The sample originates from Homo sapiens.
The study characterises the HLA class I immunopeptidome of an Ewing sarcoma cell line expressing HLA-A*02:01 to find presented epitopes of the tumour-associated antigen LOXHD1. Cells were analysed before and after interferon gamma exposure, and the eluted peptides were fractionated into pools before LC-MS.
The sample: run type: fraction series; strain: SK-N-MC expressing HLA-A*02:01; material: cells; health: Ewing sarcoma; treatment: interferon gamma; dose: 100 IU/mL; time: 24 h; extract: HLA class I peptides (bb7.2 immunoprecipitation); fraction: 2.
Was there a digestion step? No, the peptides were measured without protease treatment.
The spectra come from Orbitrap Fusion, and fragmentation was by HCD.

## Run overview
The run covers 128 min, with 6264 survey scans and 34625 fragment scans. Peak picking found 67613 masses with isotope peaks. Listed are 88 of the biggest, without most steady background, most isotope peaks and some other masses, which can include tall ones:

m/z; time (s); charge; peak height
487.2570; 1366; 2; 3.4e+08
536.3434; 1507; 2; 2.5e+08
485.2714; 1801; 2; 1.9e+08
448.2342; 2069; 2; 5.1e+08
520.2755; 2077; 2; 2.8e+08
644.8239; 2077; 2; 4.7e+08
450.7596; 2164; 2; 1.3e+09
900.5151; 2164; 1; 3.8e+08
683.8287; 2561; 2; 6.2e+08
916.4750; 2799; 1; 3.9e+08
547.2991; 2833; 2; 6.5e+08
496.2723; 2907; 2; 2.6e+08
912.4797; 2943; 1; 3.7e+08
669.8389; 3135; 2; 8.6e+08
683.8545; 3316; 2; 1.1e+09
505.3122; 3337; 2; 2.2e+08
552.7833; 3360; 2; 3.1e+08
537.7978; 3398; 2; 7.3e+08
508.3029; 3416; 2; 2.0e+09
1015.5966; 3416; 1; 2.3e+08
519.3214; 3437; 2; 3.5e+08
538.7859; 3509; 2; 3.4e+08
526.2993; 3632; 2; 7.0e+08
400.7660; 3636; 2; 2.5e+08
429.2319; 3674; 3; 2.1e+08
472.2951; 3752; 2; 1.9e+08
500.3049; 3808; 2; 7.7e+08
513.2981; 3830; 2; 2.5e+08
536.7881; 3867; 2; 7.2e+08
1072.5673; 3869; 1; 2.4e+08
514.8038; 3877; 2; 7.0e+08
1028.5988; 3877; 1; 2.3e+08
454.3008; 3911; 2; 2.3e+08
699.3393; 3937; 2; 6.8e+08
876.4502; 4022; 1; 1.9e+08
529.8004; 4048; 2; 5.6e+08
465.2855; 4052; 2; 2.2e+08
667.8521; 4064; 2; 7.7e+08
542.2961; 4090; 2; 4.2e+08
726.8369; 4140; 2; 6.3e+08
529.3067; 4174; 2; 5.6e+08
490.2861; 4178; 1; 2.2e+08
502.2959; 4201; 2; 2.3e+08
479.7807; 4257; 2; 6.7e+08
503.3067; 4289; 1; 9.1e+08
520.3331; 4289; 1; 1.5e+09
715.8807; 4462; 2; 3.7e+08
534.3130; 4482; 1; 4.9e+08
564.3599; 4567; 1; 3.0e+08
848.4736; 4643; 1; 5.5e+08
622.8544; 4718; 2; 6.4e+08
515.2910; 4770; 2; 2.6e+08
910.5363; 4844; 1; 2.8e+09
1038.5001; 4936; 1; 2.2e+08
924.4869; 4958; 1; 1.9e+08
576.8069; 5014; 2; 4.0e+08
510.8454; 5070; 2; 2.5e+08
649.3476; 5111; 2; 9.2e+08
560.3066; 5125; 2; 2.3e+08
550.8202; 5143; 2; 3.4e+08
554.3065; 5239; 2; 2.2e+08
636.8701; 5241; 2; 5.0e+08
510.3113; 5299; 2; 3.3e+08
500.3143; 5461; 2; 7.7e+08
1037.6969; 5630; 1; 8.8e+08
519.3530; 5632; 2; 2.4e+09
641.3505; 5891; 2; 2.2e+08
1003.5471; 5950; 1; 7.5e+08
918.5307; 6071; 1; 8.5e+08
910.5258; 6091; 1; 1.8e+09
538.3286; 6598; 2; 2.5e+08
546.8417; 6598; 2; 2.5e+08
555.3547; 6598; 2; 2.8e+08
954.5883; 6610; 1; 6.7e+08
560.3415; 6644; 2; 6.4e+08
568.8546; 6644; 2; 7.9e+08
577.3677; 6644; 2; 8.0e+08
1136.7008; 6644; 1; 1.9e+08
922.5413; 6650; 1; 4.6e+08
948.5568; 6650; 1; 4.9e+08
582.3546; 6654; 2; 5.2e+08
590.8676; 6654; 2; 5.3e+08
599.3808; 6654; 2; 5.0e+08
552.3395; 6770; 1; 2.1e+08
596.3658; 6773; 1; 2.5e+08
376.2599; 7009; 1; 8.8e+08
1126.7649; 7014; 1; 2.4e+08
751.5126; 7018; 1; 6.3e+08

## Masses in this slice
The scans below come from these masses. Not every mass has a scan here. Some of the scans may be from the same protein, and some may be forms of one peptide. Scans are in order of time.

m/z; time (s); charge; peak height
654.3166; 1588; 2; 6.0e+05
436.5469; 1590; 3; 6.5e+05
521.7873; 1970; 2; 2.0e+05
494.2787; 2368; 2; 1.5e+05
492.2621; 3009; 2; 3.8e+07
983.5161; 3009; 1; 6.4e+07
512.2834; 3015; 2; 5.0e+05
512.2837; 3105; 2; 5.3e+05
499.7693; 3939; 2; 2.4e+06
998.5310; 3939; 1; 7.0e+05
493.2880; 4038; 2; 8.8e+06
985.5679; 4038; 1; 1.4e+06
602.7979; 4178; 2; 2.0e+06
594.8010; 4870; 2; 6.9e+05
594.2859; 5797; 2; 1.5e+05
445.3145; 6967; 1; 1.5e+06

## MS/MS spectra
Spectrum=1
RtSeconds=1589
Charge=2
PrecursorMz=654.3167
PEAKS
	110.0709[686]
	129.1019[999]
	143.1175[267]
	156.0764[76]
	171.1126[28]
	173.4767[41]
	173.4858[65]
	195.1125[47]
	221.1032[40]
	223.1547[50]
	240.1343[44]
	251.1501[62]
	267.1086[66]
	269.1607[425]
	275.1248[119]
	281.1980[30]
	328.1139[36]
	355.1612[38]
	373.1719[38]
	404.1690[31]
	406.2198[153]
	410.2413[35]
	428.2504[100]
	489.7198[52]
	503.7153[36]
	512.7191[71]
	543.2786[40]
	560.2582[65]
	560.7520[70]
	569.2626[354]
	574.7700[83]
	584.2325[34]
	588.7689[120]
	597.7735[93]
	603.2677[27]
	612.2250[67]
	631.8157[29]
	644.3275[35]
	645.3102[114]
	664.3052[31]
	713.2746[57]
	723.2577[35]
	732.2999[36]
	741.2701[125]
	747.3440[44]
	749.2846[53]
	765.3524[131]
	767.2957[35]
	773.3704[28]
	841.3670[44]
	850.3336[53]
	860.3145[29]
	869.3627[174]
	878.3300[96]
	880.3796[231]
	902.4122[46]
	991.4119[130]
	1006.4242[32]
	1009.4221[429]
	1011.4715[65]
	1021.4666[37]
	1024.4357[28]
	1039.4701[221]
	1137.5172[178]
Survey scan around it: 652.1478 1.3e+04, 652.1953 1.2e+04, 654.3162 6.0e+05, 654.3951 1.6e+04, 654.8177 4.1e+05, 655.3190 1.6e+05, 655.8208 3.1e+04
Rank 1: GIKEDTEEHHL 99%
Interpreted peaks: [(269.1607, "y2"), (406.2198, "y3"), (664.3052, "y5"), (765.3524, "y6"), (880.3796, "y7"), (1009.4221, "y8"), (1137.5172, "y9"), (569.2626, "y9^2+"), (171.1126, "b2"), (428.2504, "b4"), (543.2786, "b5"), (644.3275, "b6"), (773.3704, "b7"), (902.4122, "b8"), (1039.4701, "b9"), (588.7689, "b10^2+"), (251.1501, "y2-H2O"), (747.3440, "y6-H2O"), (991.4119, "y8-H2O"), (560.2582, "y9-H2O^2+"), (560.7520, "y9-NH3^2+"), (281.1980, "b3-H2O"), (410.2413, "b4-H2O"), (1021.4666, "b9-H2O"), (143.1175, "a2"), (1011.4715, "a9"), (645.3102, "parent-H2O^2+"), (267.1086, "internal EH"), (275.1248, "internal HH"), (355.1612, "internal KED-H2O"), (373.1719, "internal KED"), (404.1690, "internal EHH"), (110.0709, "imm H")]

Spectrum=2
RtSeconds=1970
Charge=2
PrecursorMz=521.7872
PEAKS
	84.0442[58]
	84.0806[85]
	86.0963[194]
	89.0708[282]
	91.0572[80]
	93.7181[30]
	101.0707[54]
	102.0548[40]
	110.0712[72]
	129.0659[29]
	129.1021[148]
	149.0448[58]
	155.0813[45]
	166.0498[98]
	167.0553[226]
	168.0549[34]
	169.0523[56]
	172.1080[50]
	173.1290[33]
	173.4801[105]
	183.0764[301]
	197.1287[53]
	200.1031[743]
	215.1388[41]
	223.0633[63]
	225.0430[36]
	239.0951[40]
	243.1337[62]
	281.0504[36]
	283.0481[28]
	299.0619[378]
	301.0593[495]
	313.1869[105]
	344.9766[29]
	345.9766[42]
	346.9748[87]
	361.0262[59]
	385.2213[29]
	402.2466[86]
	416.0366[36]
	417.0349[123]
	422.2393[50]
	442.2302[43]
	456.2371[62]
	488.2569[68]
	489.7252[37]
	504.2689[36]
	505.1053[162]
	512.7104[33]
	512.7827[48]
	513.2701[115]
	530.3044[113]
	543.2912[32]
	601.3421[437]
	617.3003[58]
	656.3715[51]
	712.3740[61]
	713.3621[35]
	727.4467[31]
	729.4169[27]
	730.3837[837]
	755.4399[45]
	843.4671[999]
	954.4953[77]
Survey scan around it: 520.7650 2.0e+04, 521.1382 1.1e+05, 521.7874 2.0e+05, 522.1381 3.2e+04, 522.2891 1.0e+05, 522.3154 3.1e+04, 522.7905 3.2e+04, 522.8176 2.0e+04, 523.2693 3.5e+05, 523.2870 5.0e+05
Rank 1: AQIEAQNRL 99%
Interpreted peaks: [(402.2466, "y3"), (530.3044, "y4"), (601.3421, "y5"), (730.3837, "y6"), (843.4671, "y7"), (422.2393, "y7^2+"), (200.1031, "b2"), (313.1869, "b3"), (442.2302, "b4"), (513.2701, "b5"), (456.2371, "b8^2+"), (385.2213, "y3-NH3"), (712.3740, "y6-H2O"), (713.3621, "y6-NH3"), (954.4953, "y8-NH3"), (183.0764, "b2-NH3"), (172.1080, "a2"), (512.7827, "parent-H2O^2+"), (215.1388, "internal IE-CO"), (243.1337, "internal IE"), (84.0442, "imm E-H2O"), (86.0963, "imm L/I"), (101.0707, "imm Q"), (102.0548, "imm E")]

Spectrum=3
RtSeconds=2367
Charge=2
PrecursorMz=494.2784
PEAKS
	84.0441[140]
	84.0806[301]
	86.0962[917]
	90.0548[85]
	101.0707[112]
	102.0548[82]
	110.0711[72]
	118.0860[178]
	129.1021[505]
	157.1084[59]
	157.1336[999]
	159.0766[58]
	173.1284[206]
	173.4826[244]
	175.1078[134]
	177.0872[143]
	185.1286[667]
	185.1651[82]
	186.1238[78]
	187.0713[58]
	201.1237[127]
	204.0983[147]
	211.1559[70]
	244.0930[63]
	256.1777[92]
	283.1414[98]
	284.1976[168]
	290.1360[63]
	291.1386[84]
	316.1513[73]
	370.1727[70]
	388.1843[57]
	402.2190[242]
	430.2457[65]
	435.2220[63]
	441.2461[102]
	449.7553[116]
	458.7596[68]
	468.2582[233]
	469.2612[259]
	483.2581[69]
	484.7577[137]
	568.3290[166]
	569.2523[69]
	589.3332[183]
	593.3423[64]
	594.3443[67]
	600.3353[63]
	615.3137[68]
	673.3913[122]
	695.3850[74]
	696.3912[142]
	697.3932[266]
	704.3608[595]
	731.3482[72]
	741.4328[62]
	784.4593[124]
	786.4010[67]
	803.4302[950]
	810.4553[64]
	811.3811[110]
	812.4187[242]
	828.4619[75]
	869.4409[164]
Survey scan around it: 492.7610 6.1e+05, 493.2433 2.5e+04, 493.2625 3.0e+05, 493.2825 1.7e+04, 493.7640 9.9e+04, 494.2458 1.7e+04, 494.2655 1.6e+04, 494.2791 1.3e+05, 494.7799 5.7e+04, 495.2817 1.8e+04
Rank 1: ALVDGKSINA 99%
Interpreted peaks: [(90.0548, "y1"), (204.0983, "y2"), (589.3332, "y6"), (704.3608, "y7"), (803.4302, "y8"), (402.2190, "y8^2+"), (458.7596, "y9^2+"), (185.1286, "b2"), (284.1976, "b3"), (784.4593, "b8"), (449.7553, "b9^2+"), (187.0713, "y2-NH3"), (786.4010, "y8-NH3"), (441.2461, "b9-NH3^2+"), (157.1336, "a2"), (173.1284, "internal SI-CO"), (186.1238, "internal GK"), (201.1237, "internal SI"), (388.1843, "internal DGKS"), (84.0806, "imm K-NH3"), (86.0962, "imm L/I")]

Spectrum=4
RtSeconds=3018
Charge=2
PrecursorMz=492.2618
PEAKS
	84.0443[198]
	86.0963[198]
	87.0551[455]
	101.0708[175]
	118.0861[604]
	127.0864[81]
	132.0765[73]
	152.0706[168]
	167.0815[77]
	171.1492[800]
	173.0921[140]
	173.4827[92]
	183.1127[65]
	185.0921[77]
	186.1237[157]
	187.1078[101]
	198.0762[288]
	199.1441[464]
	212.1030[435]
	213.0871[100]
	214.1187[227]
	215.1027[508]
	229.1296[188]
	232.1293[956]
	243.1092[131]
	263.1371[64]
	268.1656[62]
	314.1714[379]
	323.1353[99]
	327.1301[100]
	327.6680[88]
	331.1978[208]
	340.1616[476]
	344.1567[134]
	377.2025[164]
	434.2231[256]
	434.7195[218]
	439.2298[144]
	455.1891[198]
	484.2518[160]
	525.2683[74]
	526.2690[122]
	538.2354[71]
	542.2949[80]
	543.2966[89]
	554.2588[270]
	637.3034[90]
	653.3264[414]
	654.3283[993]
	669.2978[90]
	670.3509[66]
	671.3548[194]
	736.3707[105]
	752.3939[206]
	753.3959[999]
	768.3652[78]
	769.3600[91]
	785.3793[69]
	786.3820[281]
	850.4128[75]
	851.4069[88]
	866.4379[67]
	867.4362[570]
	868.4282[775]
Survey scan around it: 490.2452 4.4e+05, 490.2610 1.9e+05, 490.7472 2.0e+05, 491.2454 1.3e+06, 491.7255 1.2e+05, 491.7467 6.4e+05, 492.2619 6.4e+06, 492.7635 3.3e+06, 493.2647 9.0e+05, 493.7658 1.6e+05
Rank 1: VVDPNQVNV 99%
Interpreted peaks: [(118.0861, "y1"), (232.1293, "y2"), (331.1978, "y3"), (670.3509, "y6"), (785.3793, "y7"), (199.1441, "b2"), (314.1714, "b3"), (525.2683, "b5"), (653.3264, "b6"), (752.3939, "b7"), (866.4379, "b8"), (214.1187, "y2-H2O"), (215.1027, "y2-NH3"), (171.1492, "a2"), (327.1301, "internal DPN"), (340.1616, "internal PNQ"), (439.2298, "internal PNQV"), (455.1891, "internal DPNQ"), (84.0443, "imm Q-NH3"), (87.0551, "imm N"), (101.0708, "imm Q")]

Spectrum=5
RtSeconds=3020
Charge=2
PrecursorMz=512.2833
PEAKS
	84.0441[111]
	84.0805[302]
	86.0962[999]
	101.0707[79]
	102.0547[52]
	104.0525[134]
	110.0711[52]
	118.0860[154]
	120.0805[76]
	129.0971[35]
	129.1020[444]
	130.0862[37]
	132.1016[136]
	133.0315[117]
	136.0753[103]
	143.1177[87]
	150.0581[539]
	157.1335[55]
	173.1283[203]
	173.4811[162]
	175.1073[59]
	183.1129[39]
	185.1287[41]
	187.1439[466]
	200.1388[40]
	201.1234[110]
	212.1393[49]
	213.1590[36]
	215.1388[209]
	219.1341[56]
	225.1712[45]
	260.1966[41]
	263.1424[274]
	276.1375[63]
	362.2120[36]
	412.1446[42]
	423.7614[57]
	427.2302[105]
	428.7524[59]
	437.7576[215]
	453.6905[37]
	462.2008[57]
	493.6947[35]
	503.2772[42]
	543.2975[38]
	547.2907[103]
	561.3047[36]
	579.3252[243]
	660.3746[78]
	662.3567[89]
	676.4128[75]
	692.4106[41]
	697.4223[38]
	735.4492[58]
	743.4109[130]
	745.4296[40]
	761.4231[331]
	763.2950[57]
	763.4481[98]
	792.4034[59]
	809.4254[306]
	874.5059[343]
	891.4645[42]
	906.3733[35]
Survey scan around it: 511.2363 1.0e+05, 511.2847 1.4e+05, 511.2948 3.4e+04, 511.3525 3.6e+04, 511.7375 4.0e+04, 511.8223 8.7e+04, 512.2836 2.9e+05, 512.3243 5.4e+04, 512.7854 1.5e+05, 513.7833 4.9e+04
Rank 1: TLM(+15.99)KATVLM 99%
Interpreted peaks: [(150.0581, "y1"), (263.1424, "y2"), (362.2120, "y3"), (809.4254, "y7"), (215.1388, "b2"), (561.3047, "b5"), (662.3567, "b6"), (761.4231, "b7"), (874.5059, "b8"), (437.7576, "b8^2+"), (745.4296, "y7-CH4SO"), (792.4034, "y7-NH3"), (543.2975, "b5-H2O"), (697.4223, "b7-CH4SO"), (743.4109, "b7-H2O"), (428.7524, "b8-H2O^2+"), (187.1439, "a2"), (503.2772, "parent-H2O^2+"), (173.1283, "internal TV-CO"), (183.1129, "internal TV-H2O"), (200.1388, "internal KA"), (201.1234, "internal TV"), (213.1590, "internal VL"), (276.1375, "internal M(+15.99)K"), (84.0805, "imm K-NH3"), (86.0962, "imm L/I"), (104.0525, "imm M")]

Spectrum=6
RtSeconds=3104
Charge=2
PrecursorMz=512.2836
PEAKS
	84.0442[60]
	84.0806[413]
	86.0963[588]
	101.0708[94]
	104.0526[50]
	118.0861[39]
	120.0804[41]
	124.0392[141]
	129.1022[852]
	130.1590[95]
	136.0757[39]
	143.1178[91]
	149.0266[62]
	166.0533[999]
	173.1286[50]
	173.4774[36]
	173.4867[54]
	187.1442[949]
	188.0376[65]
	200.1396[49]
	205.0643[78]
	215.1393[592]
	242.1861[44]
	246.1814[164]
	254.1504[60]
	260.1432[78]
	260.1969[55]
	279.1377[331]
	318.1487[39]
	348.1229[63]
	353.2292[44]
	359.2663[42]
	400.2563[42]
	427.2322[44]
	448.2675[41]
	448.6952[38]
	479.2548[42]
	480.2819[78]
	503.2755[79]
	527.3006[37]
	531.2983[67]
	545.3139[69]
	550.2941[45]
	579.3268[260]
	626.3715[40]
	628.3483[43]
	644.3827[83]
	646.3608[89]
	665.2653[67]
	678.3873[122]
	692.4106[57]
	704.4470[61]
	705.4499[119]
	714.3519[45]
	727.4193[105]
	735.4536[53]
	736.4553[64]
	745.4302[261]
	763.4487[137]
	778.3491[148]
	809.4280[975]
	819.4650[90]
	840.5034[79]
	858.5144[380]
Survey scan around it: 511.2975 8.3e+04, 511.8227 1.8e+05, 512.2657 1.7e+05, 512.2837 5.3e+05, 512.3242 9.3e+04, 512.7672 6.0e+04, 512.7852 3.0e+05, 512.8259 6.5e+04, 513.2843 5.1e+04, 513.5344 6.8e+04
Rank 1: TLMKATVLM(+15.99) 99%
Interpreted peaks: [(166.0533, "y1"), (279.1377, "y2"), (479.2548, "y4"), (550.2941, "y5"), (678.3873, "y6"), (809.4280, "y7"), (215.1393, "b2"), (545.3139, "b5"), (646.3608, "b6"), (745.4302, "b7"), (858.5144, "b8"), (527.3006, "b5-H2O"), (628.3483, "b6-H2O"), (727.4193, "b7-H2O"), (840.5034, "b8-H2O"), (187.1442, "a2"), (480.2819, "parent-CH4SO^2+"), (503.2755, "parent-H2O^2+"), (200.1396, "internal KA"), (260.1432, "internal MK"), (400.2563, "internal KATV"), (84.0806, "imm K-NH3"), (86.0963, "imm L/I"), (104.0526, "imm M")]

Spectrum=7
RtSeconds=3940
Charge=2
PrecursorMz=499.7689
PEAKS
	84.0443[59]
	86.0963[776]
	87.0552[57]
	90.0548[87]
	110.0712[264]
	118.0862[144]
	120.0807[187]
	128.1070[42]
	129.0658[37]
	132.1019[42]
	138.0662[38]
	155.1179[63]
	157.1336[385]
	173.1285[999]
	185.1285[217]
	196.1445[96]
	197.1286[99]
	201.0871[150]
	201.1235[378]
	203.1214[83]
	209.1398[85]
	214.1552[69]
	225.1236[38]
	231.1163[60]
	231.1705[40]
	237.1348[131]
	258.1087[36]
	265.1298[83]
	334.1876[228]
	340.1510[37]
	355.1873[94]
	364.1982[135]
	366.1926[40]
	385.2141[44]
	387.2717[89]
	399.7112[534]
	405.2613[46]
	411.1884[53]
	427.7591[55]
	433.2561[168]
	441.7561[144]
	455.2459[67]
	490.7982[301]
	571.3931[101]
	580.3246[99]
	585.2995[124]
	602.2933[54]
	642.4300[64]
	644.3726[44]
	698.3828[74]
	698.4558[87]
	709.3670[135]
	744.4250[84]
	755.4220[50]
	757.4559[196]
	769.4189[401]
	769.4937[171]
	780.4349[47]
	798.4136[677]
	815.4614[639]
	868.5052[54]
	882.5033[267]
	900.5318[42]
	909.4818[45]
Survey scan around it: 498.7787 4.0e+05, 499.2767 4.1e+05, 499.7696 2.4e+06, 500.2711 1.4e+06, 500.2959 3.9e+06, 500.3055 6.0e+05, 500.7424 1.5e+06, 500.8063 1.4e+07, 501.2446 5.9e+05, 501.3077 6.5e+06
Rank 1: SLPVHVFEA 90%
Interpreted peaks: [(90.0548, "y1"), (602.2933, "y5"), (798.4136, "y7"), (399.7112, "y7^2+"), (201.1235, "b2"), (780.4349, "b7"), (909.4818, "b8"), (455.2459, "b8^2+"), (201.0871, "y2-H2O"), (173.1285, "a2"), (197.1286, "internal PV"), (209.1398, "internal VH-CO"), (237.1348, "internal VH"), (334.1876, "internal PVH"), (433.2561, "internal PVHV"), (580.3246, "internal PVHVF"), (709.3670, "internal PVHVFE"), (84.0443, "imm E-H2O"), (86.0963, "imm L/I"), (110.0712, "imm H"), (120.0807, "imm F")]
Probable second peptide in the scan: ALAERLDIV [z=2] - y1 118.0862, b2 185.1285, y2 231.1705, y6 744.4250, b7 769.4189, y7 815.4614, b8 882.5033

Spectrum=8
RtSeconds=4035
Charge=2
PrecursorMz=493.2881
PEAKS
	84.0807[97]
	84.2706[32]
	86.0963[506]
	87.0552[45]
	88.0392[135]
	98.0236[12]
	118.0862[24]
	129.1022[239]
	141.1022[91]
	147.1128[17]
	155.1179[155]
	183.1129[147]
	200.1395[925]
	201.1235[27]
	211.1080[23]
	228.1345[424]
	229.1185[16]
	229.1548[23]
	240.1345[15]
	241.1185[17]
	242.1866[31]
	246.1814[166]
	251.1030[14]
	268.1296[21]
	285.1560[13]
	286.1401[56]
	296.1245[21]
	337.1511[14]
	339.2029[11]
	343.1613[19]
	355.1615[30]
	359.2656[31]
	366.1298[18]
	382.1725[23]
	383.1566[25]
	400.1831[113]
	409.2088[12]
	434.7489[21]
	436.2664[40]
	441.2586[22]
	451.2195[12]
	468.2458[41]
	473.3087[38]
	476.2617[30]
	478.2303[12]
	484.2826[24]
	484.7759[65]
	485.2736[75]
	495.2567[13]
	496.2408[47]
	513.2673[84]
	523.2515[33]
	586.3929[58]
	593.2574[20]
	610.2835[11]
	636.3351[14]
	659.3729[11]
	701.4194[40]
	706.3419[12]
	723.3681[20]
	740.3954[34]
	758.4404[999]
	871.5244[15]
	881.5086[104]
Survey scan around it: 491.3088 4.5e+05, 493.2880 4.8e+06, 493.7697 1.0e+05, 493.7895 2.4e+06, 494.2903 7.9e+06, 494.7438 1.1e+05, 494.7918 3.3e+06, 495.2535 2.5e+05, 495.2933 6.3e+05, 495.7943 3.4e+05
Rank 1: NIGDLNIKV 99%
Interpreted peaks: [(118.0862, "y1"), (246.1814, "y2"), (359.2656, "y3"), (473.3087, "y4"), (586.3929, "y5"), (701.4194, "y6"), (758.4404, "y7"), (871.5244, "y8"), (436.2664, "y8^2+"), (228.1345, "b2"), (285.1560, "b3"), (400.1831, "b4"), (513.2673, "b5"), (740.3954, "b7"), (434.7489, "b8^2+"), (229.1548, "y2-NH3"), (211.1080, "b2-NH3"), (268.1296, "b3-NH3"), (382.1725, "b4-H2O"), (383.1566, "b4-NH3"), (495.2567, "b5-H2O"), (496.2408, "b5-NH3"), (610.2835, "b6-NH3"), (723.3681, "b7-NH3"), (87.0552, "a1"), (200.1395, "a2"), (485.2736, "a5"), (484.2826, "parent-H2O^2+"), (484.7759, "parent-NH3^2+"), (201.1235, "internal DL-CO"), (229.1185, "internal DL"), (242.1866, "internal IK"), (286.1401, "internal IGD"), (343.1613, "internal DLN"), (84.0807, "imm K-NH3"), (86.0963, "imm L/I"), (88.0392, "imm D")]

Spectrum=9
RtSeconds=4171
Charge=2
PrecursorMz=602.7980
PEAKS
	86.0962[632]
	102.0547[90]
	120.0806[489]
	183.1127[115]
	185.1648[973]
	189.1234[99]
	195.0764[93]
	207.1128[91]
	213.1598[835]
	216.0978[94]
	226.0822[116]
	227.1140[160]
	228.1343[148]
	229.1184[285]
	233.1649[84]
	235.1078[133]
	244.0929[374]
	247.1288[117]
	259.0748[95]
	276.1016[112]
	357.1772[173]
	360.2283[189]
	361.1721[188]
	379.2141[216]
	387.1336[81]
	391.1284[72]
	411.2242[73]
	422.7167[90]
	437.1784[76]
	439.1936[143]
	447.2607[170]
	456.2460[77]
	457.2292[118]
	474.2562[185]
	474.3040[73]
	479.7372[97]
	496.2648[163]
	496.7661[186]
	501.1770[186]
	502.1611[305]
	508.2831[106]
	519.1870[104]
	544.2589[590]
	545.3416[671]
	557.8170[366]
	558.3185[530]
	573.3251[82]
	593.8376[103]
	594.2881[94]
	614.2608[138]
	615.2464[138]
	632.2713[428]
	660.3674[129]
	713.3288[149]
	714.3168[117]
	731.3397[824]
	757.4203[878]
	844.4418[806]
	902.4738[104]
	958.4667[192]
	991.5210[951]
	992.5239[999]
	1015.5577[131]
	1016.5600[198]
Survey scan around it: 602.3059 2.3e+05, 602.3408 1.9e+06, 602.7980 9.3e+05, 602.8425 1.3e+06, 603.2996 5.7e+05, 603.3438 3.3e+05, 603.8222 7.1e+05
Rank 1: QM(+15.99)QDIVLNEV 99%
Interpreted peaks: [(247.1288, "y2"), (361.1721, "y3"), (474.2562, "y4"), (573.3251, "y5"), (276.1016, "b2"), (519.1870, "b4"), (632.2713, "b5"), (731.3397, "b6"), (958.4667, "b8"), (229.1184, "y2-H2O"), (456.2460, "y4-H2O"), (457.2292, "y4-NH3"), (259.0748, "b2-NH3"), (387.1336, "b3-NH3"), (501.1770, "b4-H2O"), (502.1611, "b4-NH3"), (614.2608, "b5-H2O"), (615.2464, "b5-NH3"), (713.3288, "b6-H2O"), (714.3168, "b6-NH3"), (594.2881, "parent-NH3^2+"), (357.1772, "internal QDI"), (391.1284, "internal M(+15.99)QD"), (86.0962, "imm L/I"), (102.0547, "imm E")]
Probable second peptide in the scan: VLFSPDSRIVA [z=2] - y2 189.1234, b2 213.1598, b3 360.2283, b4 447.2607, y5 545.3416, y6 660.3674, y7 757.4203, b8 902.4738, y9 991.5210, b9 1015.5577

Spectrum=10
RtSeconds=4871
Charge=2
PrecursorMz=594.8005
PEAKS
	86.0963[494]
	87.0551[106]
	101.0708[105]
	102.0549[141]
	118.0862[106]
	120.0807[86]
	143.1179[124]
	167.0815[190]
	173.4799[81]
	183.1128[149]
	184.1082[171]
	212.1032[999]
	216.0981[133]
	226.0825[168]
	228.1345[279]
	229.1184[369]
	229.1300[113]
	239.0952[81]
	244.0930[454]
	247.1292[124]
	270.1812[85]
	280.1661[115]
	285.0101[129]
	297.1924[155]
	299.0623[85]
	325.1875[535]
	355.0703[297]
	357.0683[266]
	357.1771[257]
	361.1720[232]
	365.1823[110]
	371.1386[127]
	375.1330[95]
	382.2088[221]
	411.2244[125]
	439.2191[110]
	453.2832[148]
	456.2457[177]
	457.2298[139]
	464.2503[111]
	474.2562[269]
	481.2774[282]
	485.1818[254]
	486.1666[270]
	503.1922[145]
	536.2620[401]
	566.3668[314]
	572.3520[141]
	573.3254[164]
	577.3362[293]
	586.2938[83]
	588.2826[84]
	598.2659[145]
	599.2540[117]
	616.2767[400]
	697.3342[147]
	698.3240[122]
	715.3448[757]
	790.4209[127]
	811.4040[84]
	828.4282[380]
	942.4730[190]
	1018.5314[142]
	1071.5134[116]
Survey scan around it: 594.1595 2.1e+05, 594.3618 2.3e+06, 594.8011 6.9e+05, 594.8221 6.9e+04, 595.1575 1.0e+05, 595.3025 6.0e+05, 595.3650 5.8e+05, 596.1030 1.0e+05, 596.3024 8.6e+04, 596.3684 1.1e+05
Relative to scan 9, the neutral mass is about 15.99 Da lighter. The peaks in common include scan 9's y2, y3, y4 and y5. Moved by the same mass: scan 9's b4 to 503.1922, b5 to 616.2767, b6 to 715.3448, b8 to 942.4730.
Rank 1: QMQDIVLNEV 99%
Interpreted peaks: [(118.0862, "y1"), (247.1292, "y2"), (361.1720, "y3"), (474.2562, "y4"), (573.3254, "y5"), (503.1922, "b4"), (616.2767, "b5"), (715.3448, "b6"), (828.4282, "b7"), (942.4730, "b8"), (1071.5134, "b9"), (229.1184, "y2-H2O"), (456.2457, "y4-H2O"), (457.2298, "y4-NH3"), (371.1386, "b3-NH3"), (485.1818, "b4-H2O"), (486.1666, "b4-NH3"), (598.2659, "b5-H2O"), (599.2540, "b5-NH3"), (697.3342, "b6-H2O"), (698.3240, "b6-NH3"), (811.4040, "b7-NH3"), (101.0708, "a1"), (588.2826, "a5"), (216.0981, "internal QD-CO"), (228.1345, "internal LN"), (244.0930, "internal QD"), (357.1771, "internal QDI"), (375.1330, "internal MQD"), (86.0963, "imm L/I"), (87.0551, "imm N"), (102.0549, "imm E")]

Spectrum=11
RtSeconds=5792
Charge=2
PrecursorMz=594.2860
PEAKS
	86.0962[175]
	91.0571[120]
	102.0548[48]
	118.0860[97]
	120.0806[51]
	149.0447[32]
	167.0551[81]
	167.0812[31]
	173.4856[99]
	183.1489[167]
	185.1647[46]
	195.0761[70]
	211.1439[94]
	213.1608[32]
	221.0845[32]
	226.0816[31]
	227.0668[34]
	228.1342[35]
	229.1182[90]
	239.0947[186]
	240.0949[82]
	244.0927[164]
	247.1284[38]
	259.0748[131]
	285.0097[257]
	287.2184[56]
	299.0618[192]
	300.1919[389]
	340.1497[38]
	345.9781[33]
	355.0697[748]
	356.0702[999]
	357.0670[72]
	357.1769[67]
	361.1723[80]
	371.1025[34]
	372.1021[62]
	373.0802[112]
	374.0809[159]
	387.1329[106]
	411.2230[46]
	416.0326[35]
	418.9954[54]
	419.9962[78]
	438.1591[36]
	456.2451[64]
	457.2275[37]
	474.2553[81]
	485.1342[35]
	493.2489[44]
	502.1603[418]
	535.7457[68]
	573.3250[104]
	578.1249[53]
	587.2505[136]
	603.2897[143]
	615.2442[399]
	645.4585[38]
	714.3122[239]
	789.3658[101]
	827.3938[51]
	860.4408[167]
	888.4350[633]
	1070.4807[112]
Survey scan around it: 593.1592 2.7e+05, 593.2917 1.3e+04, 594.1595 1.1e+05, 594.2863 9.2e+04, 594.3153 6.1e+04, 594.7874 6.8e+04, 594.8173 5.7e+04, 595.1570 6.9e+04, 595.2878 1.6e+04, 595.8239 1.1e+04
Against scan 9, the neutral mass is about 17.02 Da lighter. Recurring here: scan 9's y2, y3, y4 and y5. Shifted by that mass: that scan's b2 to 259.0748, b4 to 502.1603, b5 to 615.2442, b6 to 714.3122.
Rank 1: (-17.03)-QM(+15.99)QDIVLNEV 99%
Interpreted peaks: [(118.0860, "y1"), (247.1284, "y2"), (361.1723, "y3"), (474.2553, "y4"), (573.3250, "y5"), (259.0748, "b2"), (387.1329, "b3"), (502.1603, "b4"), (615.2442, "b5"), (714.3122, "b6"), (827.3938, "b7"), (1070.4807, "b9"), (229.1182, "y2-H2O"), (456.2451, "y4-H2O"), (457.2275, "y4-NH3"), (195.0761, "b2-CH4SO"), (438.1591, "b4-CH4SO"), (485.1342, "b4-NH3"), (587.2505, "a5"), (357.1769, "internal QDI"), (86.0962, "imm L/I"), (102.0548, "imm E")]

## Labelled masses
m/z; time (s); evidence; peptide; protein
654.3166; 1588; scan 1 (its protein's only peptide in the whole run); GIKEDTEEHHL; HNRNPA1 (or a close relative) (rests on one peptide)
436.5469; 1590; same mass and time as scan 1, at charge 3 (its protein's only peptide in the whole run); GIKEDTEEHHL; HNRNPA1 (or a close relative) (rests on one peptide)
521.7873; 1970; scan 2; AQIEAQNRL; AP3S2
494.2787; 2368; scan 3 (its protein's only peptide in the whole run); ALVDGKSINA; VDAC2 (rests on one peptide)
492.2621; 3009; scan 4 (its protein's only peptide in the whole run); VVDPNQVNV; HELZ2 (rests on one peptide)
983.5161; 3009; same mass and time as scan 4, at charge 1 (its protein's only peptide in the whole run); VVDPNQVNV; HELZ2 (rests on one peptide)
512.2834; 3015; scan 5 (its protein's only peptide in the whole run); TLM(+15.99)KATVLM; NT5C3B (rests on one peptide)
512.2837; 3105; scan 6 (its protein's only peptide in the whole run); TLMKATVLM(+15.99); NT5C3B (rests on one peptide)
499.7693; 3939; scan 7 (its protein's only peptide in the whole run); SLPVHVFEA; PCIF1 (rests on one peptide)
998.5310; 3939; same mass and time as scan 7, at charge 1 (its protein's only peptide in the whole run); SLPVHVFEA; PCIF1 (rests on one peptide)
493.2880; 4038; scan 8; NIGDLNIKV; AP3S2
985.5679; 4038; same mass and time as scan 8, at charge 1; NIGDLNIKV; AP3S2
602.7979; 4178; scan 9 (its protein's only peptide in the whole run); QM(+15.99)QDIVLNEV; POLB (rests on one peptide)
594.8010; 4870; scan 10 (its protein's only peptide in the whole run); QMQDIVLNEV; POLB (rests on one peptide)
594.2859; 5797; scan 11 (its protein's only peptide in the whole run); (-17.03)-QM(+15.99)QDIVLNEV; POLB (rests on one peptide)
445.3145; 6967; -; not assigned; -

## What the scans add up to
- Scans 2 and 8: 2 peptides of AP-3 complex subunit sigma-2 (AP3S2, P59780). These scans cover residues 139-147 and 178-186 of its 193 residues.